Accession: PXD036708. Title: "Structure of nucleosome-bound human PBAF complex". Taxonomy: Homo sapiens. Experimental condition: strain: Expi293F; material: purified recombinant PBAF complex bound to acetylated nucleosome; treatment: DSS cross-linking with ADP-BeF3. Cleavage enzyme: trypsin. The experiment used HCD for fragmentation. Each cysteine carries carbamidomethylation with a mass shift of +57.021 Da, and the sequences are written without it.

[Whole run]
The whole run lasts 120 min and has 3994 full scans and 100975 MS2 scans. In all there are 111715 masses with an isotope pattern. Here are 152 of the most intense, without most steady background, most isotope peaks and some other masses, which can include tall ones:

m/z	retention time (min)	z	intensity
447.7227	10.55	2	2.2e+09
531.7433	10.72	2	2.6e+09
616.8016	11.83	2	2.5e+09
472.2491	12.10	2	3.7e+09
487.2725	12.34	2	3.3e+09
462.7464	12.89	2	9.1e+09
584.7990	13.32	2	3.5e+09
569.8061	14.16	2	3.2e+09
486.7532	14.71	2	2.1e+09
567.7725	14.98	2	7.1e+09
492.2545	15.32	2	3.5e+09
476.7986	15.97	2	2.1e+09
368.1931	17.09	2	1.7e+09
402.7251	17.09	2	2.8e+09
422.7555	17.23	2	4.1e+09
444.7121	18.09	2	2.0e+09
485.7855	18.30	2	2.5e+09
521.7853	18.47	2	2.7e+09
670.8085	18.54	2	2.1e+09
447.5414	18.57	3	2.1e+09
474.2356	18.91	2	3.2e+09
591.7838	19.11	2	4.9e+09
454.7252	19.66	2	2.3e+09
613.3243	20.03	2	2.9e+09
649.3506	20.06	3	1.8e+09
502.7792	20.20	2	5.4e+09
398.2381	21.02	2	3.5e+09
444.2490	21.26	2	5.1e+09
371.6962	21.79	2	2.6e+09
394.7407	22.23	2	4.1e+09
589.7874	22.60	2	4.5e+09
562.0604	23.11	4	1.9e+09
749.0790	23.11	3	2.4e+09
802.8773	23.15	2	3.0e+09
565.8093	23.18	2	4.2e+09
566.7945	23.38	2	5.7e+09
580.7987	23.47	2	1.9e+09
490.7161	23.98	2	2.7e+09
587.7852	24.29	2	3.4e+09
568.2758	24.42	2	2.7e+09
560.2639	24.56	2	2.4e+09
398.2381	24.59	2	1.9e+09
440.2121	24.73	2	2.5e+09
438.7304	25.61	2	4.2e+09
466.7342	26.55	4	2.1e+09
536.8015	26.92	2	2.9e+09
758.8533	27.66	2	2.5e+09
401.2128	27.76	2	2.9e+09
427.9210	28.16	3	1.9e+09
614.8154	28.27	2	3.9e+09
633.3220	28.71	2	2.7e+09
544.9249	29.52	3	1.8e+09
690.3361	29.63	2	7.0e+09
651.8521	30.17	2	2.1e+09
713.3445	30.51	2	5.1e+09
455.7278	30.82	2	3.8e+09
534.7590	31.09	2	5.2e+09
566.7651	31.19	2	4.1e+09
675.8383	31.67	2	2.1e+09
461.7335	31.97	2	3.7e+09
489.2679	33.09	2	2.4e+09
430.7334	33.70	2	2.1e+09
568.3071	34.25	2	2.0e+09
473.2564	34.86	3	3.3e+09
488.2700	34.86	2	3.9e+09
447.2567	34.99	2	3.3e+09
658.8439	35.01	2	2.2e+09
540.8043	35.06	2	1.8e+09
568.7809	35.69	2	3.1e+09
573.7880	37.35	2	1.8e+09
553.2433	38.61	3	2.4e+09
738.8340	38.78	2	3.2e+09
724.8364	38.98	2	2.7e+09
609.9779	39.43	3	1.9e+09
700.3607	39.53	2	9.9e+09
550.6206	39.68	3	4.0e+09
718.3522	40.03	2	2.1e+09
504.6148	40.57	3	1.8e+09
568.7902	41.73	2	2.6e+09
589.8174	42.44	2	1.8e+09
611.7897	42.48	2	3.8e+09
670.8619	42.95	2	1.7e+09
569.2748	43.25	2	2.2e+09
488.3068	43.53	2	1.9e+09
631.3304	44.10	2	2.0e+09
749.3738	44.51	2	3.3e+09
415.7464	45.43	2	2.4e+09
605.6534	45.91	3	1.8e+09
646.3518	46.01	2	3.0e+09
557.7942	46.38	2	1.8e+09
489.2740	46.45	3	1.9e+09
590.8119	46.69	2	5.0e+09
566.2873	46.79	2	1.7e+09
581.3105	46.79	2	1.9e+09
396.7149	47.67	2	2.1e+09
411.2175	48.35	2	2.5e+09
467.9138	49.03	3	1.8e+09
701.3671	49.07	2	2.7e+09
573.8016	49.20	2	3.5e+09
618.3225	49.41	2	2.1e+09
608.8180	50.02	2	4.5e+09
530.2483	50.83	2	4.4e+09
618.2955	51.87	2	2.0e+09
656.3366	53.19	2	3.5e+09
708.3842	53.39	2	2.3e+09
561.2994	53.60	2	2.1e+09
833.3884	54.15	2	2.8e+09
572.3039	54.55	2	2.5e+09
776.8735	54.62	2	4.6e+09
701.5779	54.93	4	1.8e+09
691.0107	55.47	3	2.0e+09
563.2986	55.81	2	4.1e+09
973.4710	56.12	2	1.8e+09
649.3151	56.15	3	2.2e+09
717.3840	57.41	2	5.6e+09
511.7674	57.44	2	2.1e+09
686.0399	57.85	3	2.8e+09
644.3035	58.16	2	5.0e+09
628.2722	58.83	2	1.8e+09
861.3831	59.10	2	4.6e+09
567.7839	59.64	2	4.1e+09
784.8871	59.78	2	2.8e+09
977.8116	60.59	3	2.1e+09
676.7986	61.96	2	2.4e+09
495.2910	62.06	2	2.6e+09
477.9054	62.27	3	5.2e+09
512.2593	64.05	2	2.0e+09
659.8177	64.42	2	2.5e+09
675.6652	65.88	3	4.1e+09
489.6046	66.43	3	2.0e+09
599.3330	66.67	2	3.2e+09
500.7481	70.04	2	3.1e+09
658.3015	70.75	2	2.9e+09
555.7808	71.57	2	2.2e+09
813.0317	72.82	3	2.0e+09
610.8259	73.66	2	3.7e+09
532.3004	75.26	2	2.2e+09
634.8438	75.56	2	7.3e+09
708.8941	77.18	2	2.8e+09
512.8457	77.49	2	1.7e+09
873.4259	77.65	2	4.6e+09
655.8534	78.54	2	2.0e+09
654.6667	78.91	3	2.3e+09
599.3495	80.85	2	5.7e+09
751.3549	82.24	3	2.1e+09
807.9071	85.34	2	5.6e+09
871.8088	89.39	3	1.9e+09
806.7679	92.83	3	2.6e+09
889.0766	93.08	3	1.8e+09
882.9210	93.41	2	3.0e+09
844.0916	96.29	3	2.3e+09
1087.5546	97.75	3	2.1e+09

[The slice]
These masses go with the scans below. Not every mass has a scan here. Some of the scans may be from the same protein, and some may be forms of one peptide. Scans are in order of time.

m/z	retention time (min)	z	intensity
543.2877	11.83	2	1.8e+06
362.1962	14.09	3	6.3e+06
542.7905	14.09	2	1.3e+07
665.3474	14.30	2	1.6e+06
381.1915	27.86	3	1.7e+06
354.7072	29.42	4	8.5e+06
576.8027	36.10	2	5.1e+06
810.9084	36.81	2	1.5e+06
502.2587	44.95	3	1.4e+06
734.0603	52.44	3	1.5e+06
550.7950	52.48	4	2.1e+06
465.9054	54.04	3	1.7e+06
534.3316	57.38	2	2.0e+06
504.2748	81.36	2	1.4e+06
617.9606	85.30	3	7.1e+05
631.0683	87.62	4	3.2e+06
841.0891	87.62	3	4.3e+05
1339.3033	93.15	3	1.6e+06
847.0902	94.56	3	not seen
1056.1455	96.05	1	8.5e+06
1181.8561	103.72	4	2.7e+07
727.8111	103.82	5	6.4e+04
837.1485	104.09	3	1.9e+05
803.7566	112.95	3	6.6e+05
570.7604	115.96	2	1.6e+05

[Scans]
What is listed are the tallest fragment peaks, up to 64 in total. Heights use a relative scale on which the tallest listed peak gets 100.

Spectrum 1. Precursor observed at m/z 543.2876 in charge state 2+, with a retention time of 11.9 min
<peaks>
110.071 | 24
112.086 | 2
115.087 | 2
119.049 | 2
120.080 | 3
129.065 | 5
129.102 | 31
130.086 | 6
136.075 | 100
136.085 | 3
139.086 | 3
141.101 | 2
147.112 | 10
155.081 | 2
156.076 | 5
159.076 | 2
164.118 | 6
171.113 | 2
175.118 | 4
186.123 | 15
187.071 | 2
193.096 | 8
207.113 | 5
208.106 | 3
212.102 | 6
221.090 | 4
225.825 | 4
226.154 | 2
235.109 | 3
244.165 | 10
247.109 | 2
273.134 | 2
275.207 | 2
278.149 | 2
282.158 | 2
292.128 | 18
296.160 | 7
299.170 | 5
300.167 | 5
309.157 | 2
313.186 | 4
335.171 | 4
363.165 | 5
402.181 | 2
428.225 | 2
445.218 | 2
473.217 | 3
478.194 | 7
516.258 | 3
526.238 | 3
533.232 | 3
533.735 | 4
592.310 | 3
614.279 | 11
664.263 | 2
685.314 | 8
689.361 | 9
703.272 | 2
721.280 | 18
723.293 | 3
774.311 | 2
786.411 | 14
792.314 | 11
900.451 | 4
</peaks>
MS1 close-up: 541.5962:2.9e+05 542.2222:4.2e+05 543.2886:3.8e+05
Candidates:
1. GKNPPPNFSK (prob. 99%)
Protein: Importin subunit alpha-6 (KPNA5, O15131)
Identified fragments: y(1)+ at 147.112; y(5)+ at 592.310; y(6)+ at 689.361; y(7)+ at 786.411; y(8)+ at 900.451; b(2)+ at 186.123; b(3)+ at 300.167; b(6)++ at 296.160; y(1)-H2O+ at 129.102; y(1)-NH3+ at 130.086; b(3)-H2O+ at 282.158; Imm-F at 120.080

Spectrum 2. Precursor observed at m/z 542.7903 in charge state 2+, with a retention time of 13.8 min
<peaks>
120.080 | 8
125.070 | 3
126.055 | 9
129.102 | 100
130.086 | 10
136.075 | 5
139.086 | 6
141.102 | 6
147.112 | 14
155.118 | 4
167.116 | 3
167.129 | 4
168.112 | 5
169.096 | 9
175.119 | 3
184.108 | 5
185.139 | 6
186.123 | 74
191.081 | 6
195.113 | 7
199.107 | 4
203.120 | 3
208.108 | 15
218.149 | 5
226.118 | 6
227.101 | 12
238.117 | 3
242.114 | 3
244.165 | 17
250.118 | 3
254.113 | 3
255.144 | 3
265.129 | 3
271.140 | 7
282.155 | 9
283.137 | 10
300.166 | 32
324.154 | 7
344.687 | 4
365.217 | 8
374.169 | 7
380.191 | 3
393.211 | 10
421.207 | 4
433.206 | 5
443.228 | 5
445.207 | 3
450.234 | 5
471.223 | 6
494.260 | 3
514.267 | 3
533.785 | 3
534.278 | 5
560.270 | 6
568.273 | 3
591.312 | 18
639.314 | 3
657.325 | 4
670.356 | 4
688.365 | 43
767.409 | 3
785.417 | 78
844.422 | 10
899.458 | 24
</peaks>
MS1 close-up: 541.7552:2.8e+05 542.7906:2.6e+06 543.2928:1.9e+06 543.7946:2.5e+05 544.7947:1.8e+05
Candidates:
1. GKNPPPEFAK (prob. 99%)
Protein: Importin subunit alpha-7 (KPNA6, O60684)
Identified fragments: y(1)+ at 147.112; y(2)+ at 218.149; y(3)+ at 365.217; y(4)+ at 494.260; y(5)+ at 591.312; y(6)+ at 688.365; y(6)++ at 344.687; y(7)+ at 785.417; y(7)++ at 393.211; y(8)+ at 899.458; y(8)++ at 450.234; b(2)+ at 186.123; b(3)+ at 300.166; y(1)-H2O+ at 129.102; y(1)-NH3+ at 130.086; y(6)-H2O+ at 670.356; y(7)-H2O+ at 767.409; b(2)-H2O+ at 168.112; b(2)-NH3+ at 169.096; b(3)-H2O+ at 282.155; b(3)-NH3+ at 283.137; b(4)-NH3+ at 380.191; precursor-H2O++ at 533.785; precursor-NH3++ at 534.278; internal PP-CO at 167.116; internal PP at 195.113; internal PE-CO at 199.107; internal PE at 227.101; internal PPE at 324.154; internal PEF at 374.169; internal PPPE at 421.207; internal PEFA at 445.207; internal PPEF at 471.223; internal PPPEF at 568.273; internal PPPEFA at 639.314; Imm-F at 120.080

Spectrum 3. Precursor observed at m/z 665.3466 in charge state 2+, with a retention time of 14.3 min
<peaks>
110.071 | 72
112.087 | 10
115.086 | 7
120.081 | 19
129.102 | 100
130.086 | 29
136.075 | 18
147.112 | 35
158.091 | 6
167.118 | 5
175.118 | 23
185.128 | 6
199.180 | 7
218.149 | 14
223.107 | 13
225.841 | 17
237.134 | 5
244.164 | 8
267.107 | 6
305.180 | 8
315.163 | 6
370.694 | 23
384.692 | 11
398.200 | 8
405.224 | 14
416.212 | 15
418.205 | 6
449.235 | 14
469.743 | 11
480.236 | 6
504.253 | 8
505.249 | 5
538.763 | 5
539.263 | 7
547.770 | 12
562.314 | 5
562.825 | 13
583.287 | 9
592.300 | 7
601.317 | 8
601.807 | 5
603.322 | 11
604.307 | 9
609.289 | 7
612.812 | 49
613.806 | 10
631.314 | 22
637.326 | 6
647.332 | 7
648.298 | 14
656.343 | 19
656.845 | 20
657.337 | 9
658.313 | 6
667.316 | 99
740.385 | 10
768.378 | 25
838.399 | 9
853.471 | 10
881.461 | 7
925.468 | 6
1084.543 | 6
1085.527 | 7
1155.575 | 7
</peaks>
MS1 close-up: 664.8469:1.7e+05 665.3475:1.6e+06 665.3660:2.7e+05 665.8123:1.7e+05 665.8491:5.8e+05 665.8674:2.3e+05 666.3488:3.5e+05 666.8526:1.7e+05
Candidates:
1. FTRPEHLGSSAK (prob. 99%)
Protein: Ubiquitin carboxyl-terminal hydrolase 22 (USP22, Q9UPT9) (or a close relative)
Identified fragments: y(1)+ at 147.112; y(2)+ at 218.149; y(3)+ at 305.180; y(5)+ at 449.235; y(6)+ at 562.314; y(9)+ at 925.468; b(3)+ at 405.224; b(5)+ at 631.314; b(6)+ at 768.378; b(6)++ at 384.692; b(7)+ at 881.461; b(8)++ at 469.743; b(11)++ at 592.300; y(1)-H2O+ at 129.102; y(1)-NH3+ at 130.086; b(9)-H2O++ at 504.253; b(10)-H2O++ at 547.770; b(11)-H2O++ at 583.287; a(5)+ at 603.322; a(6)+ at 740.385; precursor-H2O++ at 656.343; Imm-H at 110.071; Imm-R-NH3 at 112.087; Imm-F at 120.081; precursor-H2O++ isotope at 656.845

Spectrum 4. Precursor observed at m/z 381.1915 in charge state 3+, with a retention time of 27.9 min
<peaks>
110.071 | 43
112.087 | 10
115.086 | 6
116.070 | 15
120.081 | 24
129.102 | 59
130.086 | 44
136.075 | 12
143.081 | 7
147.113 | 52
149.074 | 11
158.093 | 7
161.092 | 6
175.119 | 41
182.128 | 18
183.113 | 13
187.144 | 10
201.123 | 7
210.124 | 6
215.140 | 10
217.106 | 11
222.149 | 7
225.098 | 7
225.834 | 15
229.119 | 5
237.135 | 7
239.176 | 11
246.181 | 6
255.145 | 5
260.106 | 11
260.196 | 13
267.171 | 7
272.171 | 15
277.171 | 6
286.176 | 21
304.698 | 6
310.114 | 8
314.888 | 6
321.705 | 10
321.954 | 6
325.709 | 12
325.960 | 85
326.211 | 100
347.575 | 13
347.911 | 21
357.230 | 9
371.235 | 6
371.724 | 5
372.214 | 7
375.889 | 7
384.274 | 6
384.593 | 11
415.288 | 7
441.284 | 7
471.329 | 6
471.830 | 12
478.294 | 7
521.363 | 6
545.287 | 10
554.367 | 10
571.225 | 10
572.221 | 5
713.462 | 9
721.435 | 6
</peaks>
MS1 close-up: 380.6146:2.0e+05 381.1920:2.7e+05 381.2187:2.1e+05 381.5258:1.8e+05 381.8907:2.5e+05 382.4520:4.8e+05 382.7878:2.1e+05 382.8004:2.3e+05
Candidates:
1. DGHFNPEVVK (prob. 90%)
Protein: Nuclear factor related to kappa-B-binding protein (NFRKB, Q6P4R8)
Identified fragments: y(1)+ at 147.113; y(2)+ at 246.181; y(5)++ at 286.176; b(3)+ at 310.114; b(5)+ at 571.225; y(1)-H2O+ at 129.102; y(1)-NH3+ at 130.086; y(5)-H2O++ at 277.171; Imm-H at 110.071; Imm-F at 120.081

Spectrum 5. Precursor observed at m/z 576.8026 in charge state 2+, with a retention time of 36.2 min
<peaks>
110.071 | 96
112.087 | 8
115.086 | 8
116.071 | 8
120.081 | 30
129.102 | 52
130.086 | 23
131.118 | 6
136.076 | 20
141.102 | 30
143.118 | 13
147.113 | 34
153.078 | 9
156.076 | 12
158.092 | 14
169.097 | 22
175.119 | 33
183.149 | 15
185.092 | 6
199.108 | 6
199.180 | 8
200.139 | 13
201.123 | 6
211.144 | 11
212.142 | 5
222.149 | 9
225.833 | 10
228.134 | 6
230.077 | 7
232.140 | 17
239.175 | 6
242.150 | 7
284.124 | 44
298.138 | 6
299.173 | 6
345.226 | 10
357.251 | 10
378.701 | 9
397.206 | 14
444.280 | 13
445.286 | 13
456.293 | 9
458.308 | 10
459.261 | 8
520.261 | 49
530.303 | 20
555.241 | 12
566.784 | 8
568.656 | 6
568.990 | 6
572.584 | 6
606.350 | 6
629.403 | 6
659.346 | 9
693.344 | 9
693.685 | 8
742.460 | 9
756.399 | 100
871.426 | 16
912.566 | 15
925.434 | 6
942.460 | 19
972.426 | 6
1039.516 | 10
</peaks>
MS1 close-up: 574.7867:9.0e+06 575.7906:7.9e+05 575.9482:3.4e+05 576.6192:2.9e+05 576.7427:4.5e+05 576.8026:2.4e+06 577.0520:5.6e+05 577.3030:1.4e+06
Candidates:
1. IPADPEAGGIGR (prob. 99%)
Protein: DDB1- and CUL4-associated factor 5 (DCAF5, Q96JK2)
Identified fragments: y(1)+ at 175.119; y(2)+ at 232.140; y(3)+ at 345.226; y(6)+ at 530.303; y(7)+ at 659.346; y(8)+ at 756.399; y(8)++ at 378.701; y(9)+ at 871.426; y(10)+ at 942.460; y(11)+ at 1039.516; y(11)++ at 520.261; b(2)+ at 211.144; b(4)+ at 397.206; y(1)-NH3+ at 158.092; y(10)-NH3+ at 925.434; a(2)+ at 183.149; internal GGI at 228.134; internal PAD at 284.124; internal PEA at 298.138; internal AGGI at 299.173; Imm-R-NH3 at 112.087

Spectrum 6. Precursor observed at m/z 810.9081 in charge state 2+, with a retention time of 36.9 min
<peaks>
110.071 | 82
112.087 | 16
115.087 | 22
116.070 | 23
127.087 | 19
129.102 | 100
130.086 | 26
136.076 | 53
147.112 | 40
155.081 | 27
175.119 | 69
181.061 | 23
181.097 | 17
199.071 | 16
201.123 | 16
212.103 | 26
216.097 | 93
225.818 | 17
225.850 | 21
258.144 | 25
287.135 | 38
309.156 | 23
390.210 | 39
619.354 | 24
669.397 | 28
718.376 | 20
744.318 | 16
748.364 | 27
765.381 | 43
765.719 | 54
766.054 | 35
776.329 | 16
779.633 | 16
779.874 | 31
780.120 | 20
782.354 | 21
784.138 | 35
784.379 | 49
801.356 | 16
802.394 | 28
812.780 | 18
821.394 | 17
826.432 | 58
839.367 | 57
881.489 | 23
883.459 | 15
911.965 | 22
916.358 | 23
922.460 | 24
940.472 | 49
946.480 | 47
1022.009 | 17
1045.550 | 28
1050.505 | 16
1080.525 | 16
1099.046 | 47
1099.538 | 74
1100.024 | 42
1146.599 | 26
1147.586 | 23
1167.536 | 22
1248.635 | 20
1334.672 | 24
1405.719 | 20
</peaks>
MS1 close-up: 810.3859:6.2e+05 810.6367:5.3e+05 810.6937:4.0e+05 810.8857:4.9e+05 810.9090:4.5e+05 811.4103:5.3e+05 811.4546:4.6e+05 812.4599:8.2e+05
Candidates:
1. SQASTTVDINTQVEK (prob. 99%)
Protein: Mediator of DNA damage checkpoint protein 1 (MDC1, Q14676)
Identified fragments: y(1)+ at 147.112; y(6)+ at 718.376; y(8)+ at 946.480; y(9)+ at 1045.550; y(10)+ at 1146.599; y(12)+ at 1334.672; y(13)+ at 1405.719; b(2)+ at 216.097; b(3)+ at 287.135; y(1)-H2O+ at 129.102; y(1)-NH3+ at 130.086; y(2)-H2O+ at 258.144; b(2)-NH3+ at 199.071; precursor-NH3++ at 802.394

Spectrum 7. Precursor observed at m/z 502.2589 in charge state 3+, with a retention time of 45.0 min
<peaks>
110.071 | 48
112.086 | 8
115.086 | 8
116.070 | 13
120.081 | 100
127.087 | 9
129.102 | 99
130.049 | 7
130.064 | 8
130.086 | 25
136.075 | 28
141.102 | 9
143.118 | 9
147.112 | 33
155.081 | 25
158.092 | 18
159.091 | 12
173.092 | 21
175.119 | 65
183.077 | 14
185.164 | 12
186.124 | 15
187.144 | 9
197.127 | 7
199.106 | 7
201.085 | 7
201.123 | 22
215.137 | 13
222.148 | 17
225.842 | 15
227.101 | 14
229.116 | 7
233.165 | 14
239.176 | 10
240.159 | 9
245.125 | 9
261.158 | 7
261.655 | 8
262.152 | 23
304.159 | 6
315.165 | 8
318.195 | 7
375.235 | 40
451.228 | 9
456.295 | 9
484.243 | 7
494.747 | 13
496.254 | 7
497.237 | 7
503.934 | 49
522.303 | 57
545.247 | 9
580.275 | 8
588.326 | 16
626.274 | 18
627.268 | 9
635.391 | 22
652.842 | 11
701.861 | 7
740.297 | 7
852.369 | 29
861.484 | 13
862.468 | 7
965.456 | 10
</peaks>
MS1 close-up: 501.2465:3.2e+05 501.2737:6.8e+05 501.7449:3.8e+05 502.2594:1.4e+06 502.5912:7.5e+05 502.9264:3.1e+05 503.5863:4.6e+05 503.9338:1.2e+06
Candidates:
1. EAEGKEPELFLSR (prob. 99%)
Protein: IQ calmodulin-binding motif-containing protein 1 (IQCB1, Q15051)
Identified fragments: y(1)+ at 175.119; y(2)+ at 262.152; y(3)+ at 375.235; y(4)+ at 522.303; y(4)++ at 261.655; y(5)+ at 635.391; y(5)++ at 318.195; y(7)+ at 861.484; y(10)++ at 588.326; y(11)++ at 652.842; b(2)+ at 201.085; y(1)-NH3+ at 158.092; y(2)-NH3+ at 245.125; b(2)-H2O+ at 183.077; b(5)-H2O+ at 497.237; b(6)-H2O+ at 626.274; b(6)-NH3+ at 627.268; b(8)-H2O+ at 852.369; b(9)-H2O+ at 965.456; a(2)+ at 173.092; precursor-H2O+++ at 496.254; internal GK at 186.124; internal EP-CO at 199.106; internal LS at 201.123; internal EP at 227.101; internal LF-CO at 233.165; internal LF at 261.158; internal EGK at 315.165; internal KEPE at 484.243; Imm-R-NH3 at 112.086; Imm-F at 120.081

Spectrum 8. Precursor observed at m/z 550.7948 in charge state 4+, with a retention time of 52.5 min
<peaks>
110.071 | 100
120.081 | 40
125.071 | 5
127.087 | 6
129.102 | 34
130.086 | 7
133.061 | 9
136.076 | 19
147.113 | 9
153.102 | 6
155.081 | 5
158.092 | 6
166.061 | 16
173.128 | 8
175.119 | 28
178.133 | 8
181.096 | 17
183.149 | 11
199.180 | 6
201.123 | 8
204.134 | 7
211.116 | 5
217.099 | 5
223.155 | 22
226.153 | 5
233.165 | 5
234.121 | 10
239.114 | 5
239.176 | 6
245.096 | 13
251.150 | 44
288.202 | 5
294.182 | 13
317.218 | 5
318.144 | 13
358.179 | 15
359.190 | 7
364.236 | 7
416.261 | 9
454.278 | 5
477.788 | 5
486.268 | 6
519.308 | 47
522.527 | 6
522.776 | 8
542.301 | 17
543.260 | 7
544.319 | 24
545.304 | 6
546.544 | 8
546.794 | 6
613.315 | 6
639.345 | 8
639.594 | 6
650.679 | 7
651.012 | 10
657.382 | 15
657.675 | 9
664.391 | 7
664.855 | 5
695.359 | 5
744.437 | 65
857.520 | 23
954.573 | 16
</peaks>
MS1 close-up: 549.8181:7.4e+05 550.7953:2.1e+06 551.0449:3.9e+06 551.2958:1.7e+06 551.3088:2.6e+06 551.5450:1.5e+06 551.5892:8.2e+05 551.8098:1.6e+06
Candidates:
1. LHIFSGAHGPEKDFPLHLGK (prob. 90%)
Protein: Mediator of DNA damage checkpoint protein 1 (MDC1, Q14676)
Identified fragments: y(1)+ at 147.113; y(2)+ at 204.134; y(3)+ at 317.218; y(4)+ at 454.278; y(18)+++ at 650.679; y(19)++++ at 522.527; b(2)+ at 251.150; b(3)+ at 364.236; y(1)-H2O+ at 129.102; y(1)-NH3+ at 130.086; a(2)+ at 223.155; precursor-NH3++++ at 546.544; Imm-H at 110.071; Imm-F at 120.081; y(19)++++ isotope at 522.776; precursor-NH3++++ isotope at 546.794; y(18)+++ isotope at 651.012
Another precursor seems to contribute: M[+15.9949]PISLQQIR, 2+, precursor 551.31. Ions: y(1)+ at 175.119; b(2)+ at 245.096; y(2)+ at 288.202; b(3)+ at 358.179; y(3)+ at 416.261; y(4)+ at 544.319; y(6)+ at 744.437; y(7)+ at 857.520; y(8)+ at 954.573

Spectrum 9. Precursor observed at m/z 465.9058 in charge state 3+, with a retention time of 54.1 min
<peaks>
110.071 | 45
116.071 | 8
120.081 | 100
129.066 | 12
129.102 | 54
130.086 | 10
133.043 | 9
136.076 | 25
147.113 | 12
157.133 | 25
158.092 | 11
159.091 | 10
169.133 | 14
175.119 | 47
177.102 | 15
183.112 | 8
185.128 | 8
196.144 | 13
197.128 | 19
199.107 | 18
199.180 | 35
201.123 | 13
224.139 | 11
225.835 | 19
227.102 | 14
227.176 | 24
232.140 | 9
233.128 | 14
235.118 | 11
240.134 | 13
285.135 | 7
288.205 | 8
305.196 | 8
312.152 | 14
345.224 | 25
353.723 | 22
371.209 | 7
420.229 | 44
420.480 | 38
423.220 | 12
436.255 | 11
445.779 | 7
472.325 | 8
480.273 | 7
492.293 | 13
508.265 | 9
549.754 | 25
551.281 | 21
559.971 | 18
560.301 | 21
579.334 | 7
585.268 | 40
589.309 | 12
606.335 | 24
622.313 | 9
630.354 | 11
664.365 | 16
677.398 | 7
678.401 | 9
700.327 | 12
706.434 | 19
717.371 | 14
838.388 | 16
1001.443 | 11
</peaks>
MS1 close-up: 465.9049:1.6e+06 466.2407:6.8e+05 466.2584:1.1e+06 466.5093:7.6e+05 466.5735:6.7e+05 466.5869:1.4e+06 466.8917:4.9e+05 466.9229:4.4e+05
Candidates:
1. ILAPYTDFHYR (prob. 99%)
Protein: Rapamycin-insensitive companion of mTOR (RICTOR, Q6R327)
Identified fragments: y(1)+ at 175.119; y(4)+ at 622.313; y(6)+ at 838.388; y(7)+ at 1001.443; y(8)++ at 549.754; y(9)++ at 585.268; b(2)+ at 227.176; y(1)-NH3+ at 158.092; a(2)+ at 199.180; Imm-H at 110.071; Imm-F at 120.081; Imm-Y at 136.076

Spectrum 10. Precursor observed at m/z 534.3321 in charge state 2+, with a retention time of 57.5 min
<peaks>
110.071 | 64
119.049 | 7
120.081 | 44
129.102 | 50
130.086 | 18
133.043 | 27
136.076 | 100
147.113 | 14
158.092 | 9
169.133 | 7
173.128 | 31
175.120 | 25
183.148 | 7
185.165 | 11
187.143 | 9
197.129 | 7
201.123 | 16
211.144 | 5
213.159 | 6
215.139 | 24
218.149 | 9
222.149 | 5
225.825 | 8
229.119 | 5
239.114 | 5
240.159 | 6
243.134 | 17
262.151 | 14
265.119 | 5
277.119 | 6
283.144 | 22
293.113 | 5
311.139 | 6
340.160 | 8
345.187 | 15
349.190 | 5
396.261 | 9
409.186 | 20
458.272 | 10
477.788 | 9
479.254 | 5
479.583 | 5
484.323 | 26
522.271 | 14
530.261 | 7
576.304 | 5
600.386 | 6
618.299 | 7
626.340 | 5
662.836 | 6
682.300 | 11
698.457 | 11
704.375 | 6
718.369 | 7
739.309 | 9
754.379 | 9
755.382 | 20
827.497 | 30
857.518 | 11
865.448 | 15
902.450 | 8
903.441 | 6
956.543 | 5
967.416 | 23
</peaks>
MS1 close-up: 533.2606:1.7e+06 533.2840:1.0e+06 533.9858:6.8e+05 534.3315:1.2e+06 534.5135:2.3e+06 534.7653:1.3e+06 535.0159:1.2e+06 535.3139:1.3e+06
Candidates:
1. LPSAVIALQR (prob. 50%)
Protein: IQ calmodulin-binding motif-containing protein 1 (IQCB1, Q15051), if the peptide is right
Identified fragments: y(1)+ at 175.120; y(5)+ at 600.386; y(8)+ at 857.518; y(9)++ at 477.788; b(2)+ at 211.144; y(1)-NH3+ at 158.092; a(2)+ at 183.148

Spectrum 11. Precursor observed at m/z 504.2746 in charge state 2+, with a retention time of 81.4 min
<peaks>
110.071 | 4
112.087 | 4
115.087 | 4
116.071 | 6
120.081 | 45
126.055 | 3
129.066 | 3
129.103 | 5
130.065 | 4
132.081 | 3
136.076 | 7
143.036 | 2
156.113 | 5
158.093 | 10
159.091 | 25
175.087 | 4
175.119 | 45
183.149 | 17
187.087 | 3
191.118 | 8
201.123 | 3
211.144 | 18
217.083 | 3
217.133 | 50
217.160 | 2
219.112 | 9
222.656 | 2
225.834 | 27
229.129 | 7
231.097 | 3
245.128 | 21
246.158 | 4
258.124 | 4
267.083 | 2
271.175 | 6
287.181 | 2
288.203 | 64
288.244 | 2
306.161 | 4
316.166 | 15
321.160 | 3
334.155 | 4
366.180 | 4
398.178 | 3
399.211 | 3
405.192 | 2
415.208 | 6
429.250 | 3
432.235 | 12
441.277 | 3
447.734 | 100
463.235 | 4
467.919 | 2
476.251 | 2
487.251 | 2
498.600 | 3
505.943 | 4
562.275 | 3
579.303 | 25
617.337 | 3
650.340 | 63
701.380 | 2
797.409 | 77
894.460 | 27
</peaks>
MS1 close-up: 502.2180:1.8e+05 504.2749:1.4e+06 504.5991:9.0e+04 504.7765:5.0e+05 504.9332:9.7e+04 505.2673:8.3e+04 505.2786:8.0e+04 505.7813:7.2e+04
Candidates:
1. IPFAFWAR (prob. 99%)
Protein: Melanoma-associated antigen D4 (MAGED4, Q96JG8)
Identified fragments: y(1)+ at 175.119; y(2)+ at 246.158; y(3)+ at 432.235; y(4)+ at 579.303; y(5)+ at 650.340; y(6)+ at 797.409; y(6)++ at 399.211; y(7)+ at 894.460; y(7)++ at 447.734; b(2)+ at 211.144; b(4)+ at 429.250; y(1)-NH3+ at 158.093; y(2)-NH3+ at 229.129; y(3)-NH3+ at 415.208; y(4)-NH3+ at 562.275; a(2)+ at 183.149; internal FA-CO at 191.118; internal PF-CO at 217.133; internal FA at 219.112; internal PF at 245.128; internal WA at 258.124; internal FW-CO at 306.161; internal PFA at 316.166; internal FW at 334.155; internal FAF at 366.180; internal AFW at 405.192; internal PFAF at 463.235; Imm-R-NH3 at 112.087; Imm-F at 120.081; Imm-W at 159.091

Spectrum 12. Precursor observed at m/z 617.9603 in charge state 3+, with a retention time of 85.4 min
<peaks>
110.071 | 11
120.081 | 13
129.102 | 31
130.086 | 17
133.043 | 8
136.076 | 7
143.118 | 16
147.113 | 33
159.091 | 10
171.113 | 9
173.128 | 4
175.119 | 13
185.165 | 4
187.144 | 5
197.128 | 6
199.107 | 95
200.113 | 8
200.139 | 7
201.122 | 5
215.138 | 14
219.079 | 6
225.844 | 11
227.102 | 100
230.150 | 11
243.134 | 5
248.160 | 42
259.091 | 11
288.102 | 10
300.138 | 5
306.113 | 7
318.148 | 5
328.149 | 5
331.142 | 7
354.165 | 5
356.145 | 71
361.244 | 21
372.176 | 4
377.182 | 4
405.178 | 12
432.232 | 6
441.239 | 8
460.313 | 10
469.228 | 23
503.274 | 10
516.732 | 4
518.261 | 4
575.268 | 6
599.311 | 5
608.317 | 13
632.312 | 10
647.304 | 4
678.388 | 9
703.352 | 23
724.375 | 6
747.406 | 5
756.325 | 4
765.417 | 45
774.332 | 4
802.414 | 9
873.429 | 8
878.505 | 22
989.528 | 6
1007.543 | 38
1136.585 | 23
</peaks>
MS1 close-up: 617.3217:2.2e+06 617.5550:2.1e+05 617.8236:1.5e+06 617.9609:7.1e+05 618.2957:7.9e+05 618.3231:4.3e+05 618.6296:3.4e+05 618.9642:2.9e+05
Candidates: none found

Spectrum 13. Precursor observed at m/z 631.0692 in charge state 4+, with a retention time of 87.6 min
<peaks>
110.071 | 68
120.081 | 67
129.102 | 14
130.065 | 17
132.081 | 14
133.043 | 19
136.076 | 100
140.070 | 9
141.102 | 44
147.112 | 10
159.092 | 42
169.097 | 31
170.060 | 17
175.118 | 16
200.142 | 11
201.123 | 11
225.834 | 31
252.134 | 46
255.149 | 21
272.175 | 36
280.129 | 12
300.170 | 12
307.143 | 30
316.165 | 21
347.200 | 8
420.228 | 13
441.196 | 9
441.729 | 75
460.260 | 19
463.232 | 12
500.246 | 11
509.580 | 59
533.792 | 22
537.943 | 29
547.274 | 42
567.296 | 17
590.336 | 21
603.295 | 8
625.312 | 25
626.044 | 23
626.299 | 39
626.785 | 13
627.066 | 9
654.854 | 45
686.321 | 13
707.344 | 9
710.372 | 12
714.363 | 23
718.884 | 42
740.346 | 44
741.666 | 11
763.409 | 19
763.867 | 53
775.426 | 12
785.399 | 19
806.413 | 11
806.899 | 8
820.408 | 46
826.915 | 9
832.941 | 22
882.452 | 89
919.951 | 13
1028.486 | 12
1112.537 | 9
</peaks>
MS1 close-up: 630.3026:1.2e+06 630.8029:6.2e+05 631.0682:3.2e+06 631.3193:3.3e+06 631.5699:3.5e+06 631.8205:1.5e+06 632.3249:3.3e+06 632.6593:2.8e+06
Candidates:
1. EKLTELMFEQYNIPAFFLCK (prob. 90%)
Protein: Actin-like protein 6B (ACTL6B, O94805)
Identified fragments: y(1)+ at 147.112; y(2)+ at 307.143; y(3)+ at 420.228; y(4)+ at 567.296; y(5)+ at 714.363; y(6)+ at 785.399; y(7)+ at 882.452; y(7)++ at 441.729; b(10)++ at 625.312; b(12)++ at 763.867; b(13)++ at 820.408; y(1)-H2O+ at 129.102; internal PAF at 316.165; internal PAFF at 463.232; Imm-F at 120.081; Imm-C(cam) at 133.043; Imm-Y at 136.076

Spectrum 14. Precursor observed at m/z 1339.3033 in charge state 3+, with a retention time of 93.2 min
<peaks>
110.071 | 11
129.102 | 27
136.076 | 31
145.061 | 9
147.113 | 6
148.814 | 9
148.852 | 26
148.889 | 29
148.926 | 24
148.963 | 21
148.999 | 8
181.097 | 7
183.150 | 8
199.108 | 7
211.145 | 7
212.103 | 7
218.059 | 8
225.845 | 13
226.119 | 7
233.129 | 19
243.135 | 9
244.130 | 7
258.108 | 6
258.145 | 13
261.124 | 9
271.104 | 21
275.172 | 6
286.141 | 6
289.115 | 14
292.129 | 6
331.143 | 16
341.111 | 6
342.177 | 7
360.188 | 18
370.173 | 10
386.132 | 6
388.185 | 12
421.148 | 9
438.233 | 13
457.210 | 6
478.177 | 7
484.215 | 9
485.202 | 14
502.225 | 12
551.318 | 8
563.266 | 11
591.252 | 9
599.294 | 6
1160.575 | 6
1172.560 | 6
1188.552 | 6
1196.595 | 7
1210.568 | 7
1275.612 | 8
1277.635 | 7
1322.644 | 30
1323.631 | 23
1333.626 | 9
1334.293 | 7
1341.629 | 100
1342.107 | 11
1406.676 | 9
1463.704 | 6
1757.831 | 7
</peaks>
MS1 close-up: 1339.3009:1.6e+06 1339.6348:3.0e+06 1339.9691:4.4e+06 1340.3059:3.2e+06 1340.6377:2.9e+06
Candidates:
1. SGSGVNPYCGLIEEAYGLDKIEFLQSHENQEIYQK (prob. 90%)
Protein: Importin subunit alpha-7 (KPNA6, O60684)
Identified fragments: y(1)+ at 147.113; y(2)+ at 275.172; y(3)+ at 438.233; y(4)+ at 551.318; y(9)+ at 1188.552; y(10)+ at 1275.612; y(29)++ at 1757.831; b(2)+ at 145.061; b(4)+ at 289.115; b(5)+ at 388.185; b(6)+ at 502.225; y(1)-H2O+ at 129.102; y(2)-NH3+ at 258.145; b(4)-H2O+ at 271.104; b(5)-H2O+ at 370.173; b(6)-H2O+ at 484.215; b(6)-NH3+ at 485.202; a(5)+ at 360.188; precursor-NH3+++ at 1333.626; internal SGV-H2O at 226.119; internal SGV at 244.130; internal GLD at 286.141; internal AYG at 292.129; internal CGL at 331.143; internal PYCG at 478.177; Imm-H at 110.071; Imm-Y at 136.076

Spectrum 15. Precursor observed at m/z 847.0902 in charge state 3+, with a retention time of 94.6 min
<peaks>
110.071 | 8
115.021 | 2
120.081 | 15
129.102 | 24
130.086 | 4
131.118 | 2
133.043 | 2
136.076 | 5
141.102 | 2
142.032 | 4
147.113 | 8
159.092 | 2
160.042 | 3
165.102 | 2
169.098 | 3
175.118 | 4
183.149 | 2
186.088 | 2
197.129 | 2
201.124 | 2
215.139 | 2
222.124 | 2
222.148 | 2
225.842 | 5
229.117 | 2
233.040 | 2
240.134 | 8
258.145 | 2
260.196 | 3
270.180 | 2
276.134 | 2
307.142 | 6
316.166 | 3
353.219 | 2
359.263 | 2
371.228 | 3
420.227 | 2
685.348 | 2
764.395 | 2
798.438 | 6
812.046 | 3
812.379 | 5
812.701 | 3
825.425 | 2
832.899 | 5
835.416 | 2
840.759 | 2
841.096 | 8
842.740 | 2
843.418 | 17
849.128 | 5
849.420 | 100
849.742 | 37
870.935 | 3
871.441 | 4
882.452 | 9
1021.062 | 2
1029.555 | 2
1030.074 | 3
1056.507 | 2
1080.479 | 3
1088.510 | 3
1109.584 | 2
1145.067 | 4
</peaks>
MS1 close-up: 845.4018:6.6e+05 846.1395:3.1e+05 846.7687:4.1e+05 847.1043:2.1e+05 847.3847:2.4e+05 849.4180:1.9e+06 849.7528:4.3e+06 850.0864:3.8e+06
Candidates:
1. EKLTELM[+15.9949]FEQYNIPAFFLCK at M+2 (prob. 90%)
Protein: Actin-like protein 6B (ACTL6B, O94805)
Identified fragments: y(1)+ at 147.113; y(2)+ at 307.142; y(3)+ at 420.227; y(7)+ at 882.452; y(9)+ at 1109.584; b(2)+ at 258.145; b(3)+ at 371.228; y(1)-H2O+ at 129.102; y(1)-NH3+ at 130.086; b(2)-H2O+ at 240.134; b(3)-H2O+ at 353.219; internal PAF at 316.166; Imm-F at 120.081; Imm-C(cam) at 133.043; Imm-Y at 136.076

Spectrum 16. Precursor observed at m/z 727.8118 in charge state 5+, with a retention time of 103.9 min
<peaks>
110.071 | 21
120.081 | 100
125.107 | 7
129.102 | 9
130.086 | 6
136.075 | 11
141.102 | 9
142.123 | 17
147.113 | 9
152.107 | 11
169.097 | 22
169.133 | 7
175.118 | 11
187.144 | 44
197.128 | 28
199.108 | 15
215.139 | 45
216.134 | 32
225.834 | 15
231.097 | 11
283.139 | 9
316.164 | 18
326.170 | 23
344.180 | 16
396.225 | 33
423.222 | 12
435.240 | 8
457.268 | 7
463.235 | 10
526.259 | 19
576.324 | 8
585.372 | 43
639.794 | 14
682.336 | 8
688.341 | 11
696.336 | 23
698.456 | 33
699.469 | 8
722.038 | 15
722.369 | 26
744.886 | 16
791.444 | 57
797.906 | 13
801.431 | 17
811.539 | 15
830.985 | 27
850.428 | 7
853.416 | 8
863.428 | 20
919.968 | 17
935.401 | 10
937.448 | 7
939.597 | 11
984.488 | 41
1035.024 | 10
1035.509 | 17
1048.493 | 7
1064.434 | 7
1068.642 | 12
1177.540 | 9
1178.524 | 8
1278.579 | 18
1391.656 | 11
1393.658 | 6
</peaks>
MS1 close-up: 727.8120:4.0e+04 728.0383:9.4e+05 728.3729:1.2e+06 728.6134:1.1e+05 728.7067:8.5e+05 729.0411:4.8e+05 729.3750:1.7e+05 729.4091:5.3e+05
Candidates: no reliable match

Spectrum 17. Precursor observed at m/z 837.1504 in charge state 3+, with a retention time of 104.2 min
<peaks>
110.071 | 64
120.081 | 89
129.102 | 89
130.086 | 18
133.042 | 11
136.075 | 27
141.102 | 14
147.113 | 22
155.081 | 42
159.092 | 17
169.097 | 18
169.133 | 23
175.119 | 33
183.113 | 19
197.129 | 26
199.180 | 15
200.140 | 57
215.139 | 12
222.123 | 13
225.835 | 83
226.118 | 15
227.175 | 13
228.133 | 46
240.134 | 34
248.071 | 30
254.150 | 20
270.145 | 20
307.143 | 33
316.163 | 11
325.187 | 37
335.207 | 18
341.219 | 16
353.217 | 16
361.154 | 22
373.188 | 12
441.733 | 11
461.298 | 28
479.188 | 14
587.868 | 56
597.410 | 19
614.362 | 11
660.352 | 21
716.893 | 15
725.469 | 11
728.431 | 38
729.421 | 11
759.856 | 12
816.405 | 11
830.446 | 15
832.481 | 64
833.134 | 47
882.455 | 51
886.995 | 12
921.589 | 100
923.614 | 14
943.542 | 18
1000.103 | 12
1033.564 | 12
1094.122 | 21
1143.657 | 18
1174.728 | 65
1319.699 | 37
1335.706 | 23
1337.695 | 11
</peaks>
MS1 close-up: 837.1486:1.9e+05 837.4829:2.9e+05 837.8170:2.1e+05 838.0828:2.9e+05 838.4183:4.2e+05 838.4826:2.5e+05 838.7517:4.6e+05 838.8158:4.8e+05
Candidates:
1. SCLITFKPGAFIPGVPVQPVLLR (prob. 90%)
Protein: Lysophosphatidylcholine acyltransferase 2 (LPCAT2, Q7L5N7)
Identified fragments: y(1)+ at 175.119; y(5)+ at 597.410; y(6)+ at 725.469; y(8)+ at 921.589; y(8)++ at 461.298; y(11)+ at 1174.728; y(11)++ at 587.868; b(2)+ at 248.071; b(3)+ at 361.154; b(12)+ at 1335.706; b(13)++ at 716.893; internal PGA at 226.118; internal PGV at 254.150; internal PVQ at 325.187; internal GVPV at 353.217; internal PGAF at 373.188; Imm-F at 120.081; Imm-C(cam) at 133.042

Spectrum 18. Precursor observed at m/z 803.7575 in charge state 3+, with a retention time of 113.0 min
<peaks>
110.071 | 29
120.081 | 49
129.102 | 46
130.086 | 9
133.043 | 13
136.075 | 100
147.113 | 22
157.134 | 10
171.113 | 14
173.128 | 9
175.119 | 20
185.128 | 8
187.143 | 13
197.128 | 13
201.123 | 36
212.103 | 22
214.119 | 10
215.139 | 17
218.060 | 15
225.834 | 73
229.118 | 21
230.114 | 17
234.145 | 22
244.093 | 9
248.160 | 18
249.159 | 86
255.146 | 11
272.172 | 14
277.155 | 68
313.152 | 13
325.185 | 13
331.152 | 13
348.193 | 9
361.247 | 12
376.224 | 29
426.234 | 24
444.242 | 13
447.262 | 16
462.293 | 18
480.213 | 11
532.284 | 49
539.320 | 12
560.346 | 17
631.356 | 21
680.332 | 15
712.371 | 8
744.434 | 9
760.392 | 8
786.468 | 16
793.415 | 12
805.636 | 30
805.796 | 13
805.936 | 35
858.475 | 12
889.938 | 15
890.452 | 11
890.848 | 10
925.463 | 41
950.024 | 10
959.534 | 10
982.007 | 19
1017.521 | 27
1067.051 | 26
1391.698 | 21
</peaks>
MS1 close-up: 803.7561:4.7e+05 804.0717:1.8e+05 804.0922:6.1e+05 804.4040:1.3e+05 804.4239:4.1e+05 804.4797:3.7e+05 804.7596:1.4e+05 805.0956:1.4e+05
Candidates:
1. YLVALGCIKPLCDLLTVMDSK (prob. 99%)
Protein: Importin subunit alpha-6 (KPNA5, O15131)
Identified fragments: y(1)+ at 147.113; y(2)+ at 234.145; y(4)+ at 480.213; y(6)+ at 680.332; y(7)+ at 793.415; y(12)+ at 1391.698; y(13)++ at 760.392; y(16)++ at 925.463; y(17)++ at 982.007; y(18)++ at 1017.521; y(19)++ at 1067.051; b(2)+ at 277.155; b(3)+ at 376.224; b(4)+ at 447.262; b(5)+ at 560.346; y(1)-H2O+ at 129.102; y(1)-NH3+ at 130.086; a(2)+ at 249.159; internal PLCDLL at 712.371; Imm-C(cam) at 133.043; Imm-Y at 136.075

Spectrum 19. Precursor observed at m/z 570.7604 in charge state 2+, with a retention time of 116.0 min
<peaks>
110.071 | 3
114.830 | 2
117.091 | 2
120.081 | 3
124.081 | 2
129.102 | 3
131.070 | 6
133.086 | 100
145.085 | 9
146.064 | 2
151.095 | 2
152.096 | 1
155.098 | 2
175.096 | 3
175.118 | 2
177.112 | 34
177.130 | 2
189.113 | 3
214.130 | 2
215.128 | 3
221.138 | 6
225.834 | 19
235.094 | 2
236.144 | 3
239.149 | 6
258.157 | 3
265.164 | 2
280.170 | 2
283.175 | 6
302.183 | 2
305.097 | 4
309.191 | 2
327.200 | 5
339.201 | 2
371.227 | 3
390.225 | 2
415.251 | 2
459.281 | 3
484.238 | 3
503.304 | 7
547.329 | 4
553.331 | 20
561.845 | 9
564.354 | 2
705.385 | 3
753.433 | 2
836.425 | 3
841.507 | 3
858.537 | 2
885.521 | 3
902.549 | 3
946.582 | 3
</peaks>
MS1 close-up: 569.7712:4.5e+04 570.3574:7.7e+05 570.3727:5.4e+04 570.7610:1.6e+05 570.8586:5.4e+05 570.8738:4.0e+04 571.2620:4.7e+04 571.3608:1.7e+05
Candidates: unidentified

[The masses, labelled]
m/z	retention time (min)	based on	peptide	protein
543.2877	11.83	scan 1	GKNPPPNFSK	KPNA5
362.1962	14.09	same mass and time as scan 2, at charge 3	GKNPPPEFAK	KPNA6
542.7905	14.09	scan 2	GKNPPPEFAK	KPNA6
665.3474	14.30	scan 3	FTRPEHLGSSAK	USP22 (or a close relative)
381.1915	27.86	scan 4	DGHFNPEVVK	NFRKB
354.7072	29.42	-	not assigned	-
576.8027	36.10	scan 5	IPADPEAGGIGR	DCAF5
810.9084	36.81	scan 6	SQASTTVDINTQVEK	MDC1
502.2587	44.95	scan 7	EAEGKEPELFLSR	IQCB1
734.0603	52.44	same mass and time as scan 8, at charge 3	LHIFSGAHGPEKDFPLHLGK	MDC1
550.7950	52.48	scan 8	LHIFSGAHGPEKDFPLHLGK	MDC1
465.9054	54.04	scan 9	ILAPYTDFHYR	RICTOR
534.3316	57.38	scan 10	LPSAVIALQR (uncertain)	IQCB1, if the peptide is right
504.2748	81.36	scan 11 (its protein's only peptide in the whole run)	IPFAFWAR	MAGED4 (rests on one peptide)
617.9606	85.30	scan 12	not assigned	-
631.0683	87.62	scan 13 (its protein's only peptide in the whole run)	EKLTELMFEQYNIPAFFLCK	ACTL6B (rests on one peptide)
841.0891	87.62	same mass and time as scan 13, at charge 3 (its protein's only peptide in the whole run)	EKLTELMFEQYNIPAFFLCK	ACTL6B (rests on one peptide)
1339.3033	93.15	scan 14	SGSGVNPYCGLIEEAYGLDKIEFLQSHENQEIYQK	KPNA6
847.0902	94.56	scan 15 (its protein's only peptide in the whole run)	EKLTELM[+15.9949]FEQYNIPAFFLCK at M+2	ACTL6B (rests on one peptide)
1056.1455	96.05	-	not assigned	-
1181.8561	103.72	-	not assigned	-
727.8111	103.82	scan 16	not assigned	-
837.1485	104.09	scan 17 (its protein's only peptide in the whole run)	SCLITFKPGAFIPGVPVQPVLLR	LPCAT2 (rests on one peptide)
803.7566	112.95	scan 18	YLVALGCIKPLCDLLTVMDSK	KPNA5
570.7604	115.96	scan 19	not assigned	-

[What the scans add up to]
- Scans 1 and 18: 2 peptides of Importin subunit alpha-6 (KPNA5, O15131). These scans cover residues 243-252 and 419-439 of its 539 residues.
- Scans 2 and 14: 2 peptides of Importin subunit alpha-7 (KPNA6, O60684). These scans cover residues 240-249 and 459-493 of its 536 residues.
- Scans 6 and 8: 2 peptides of Mediator of DNA damage checkpoint protein 1 (MDC1, Q14676). These scans cover residues 34-53 and 513-527 of its 2089 residues.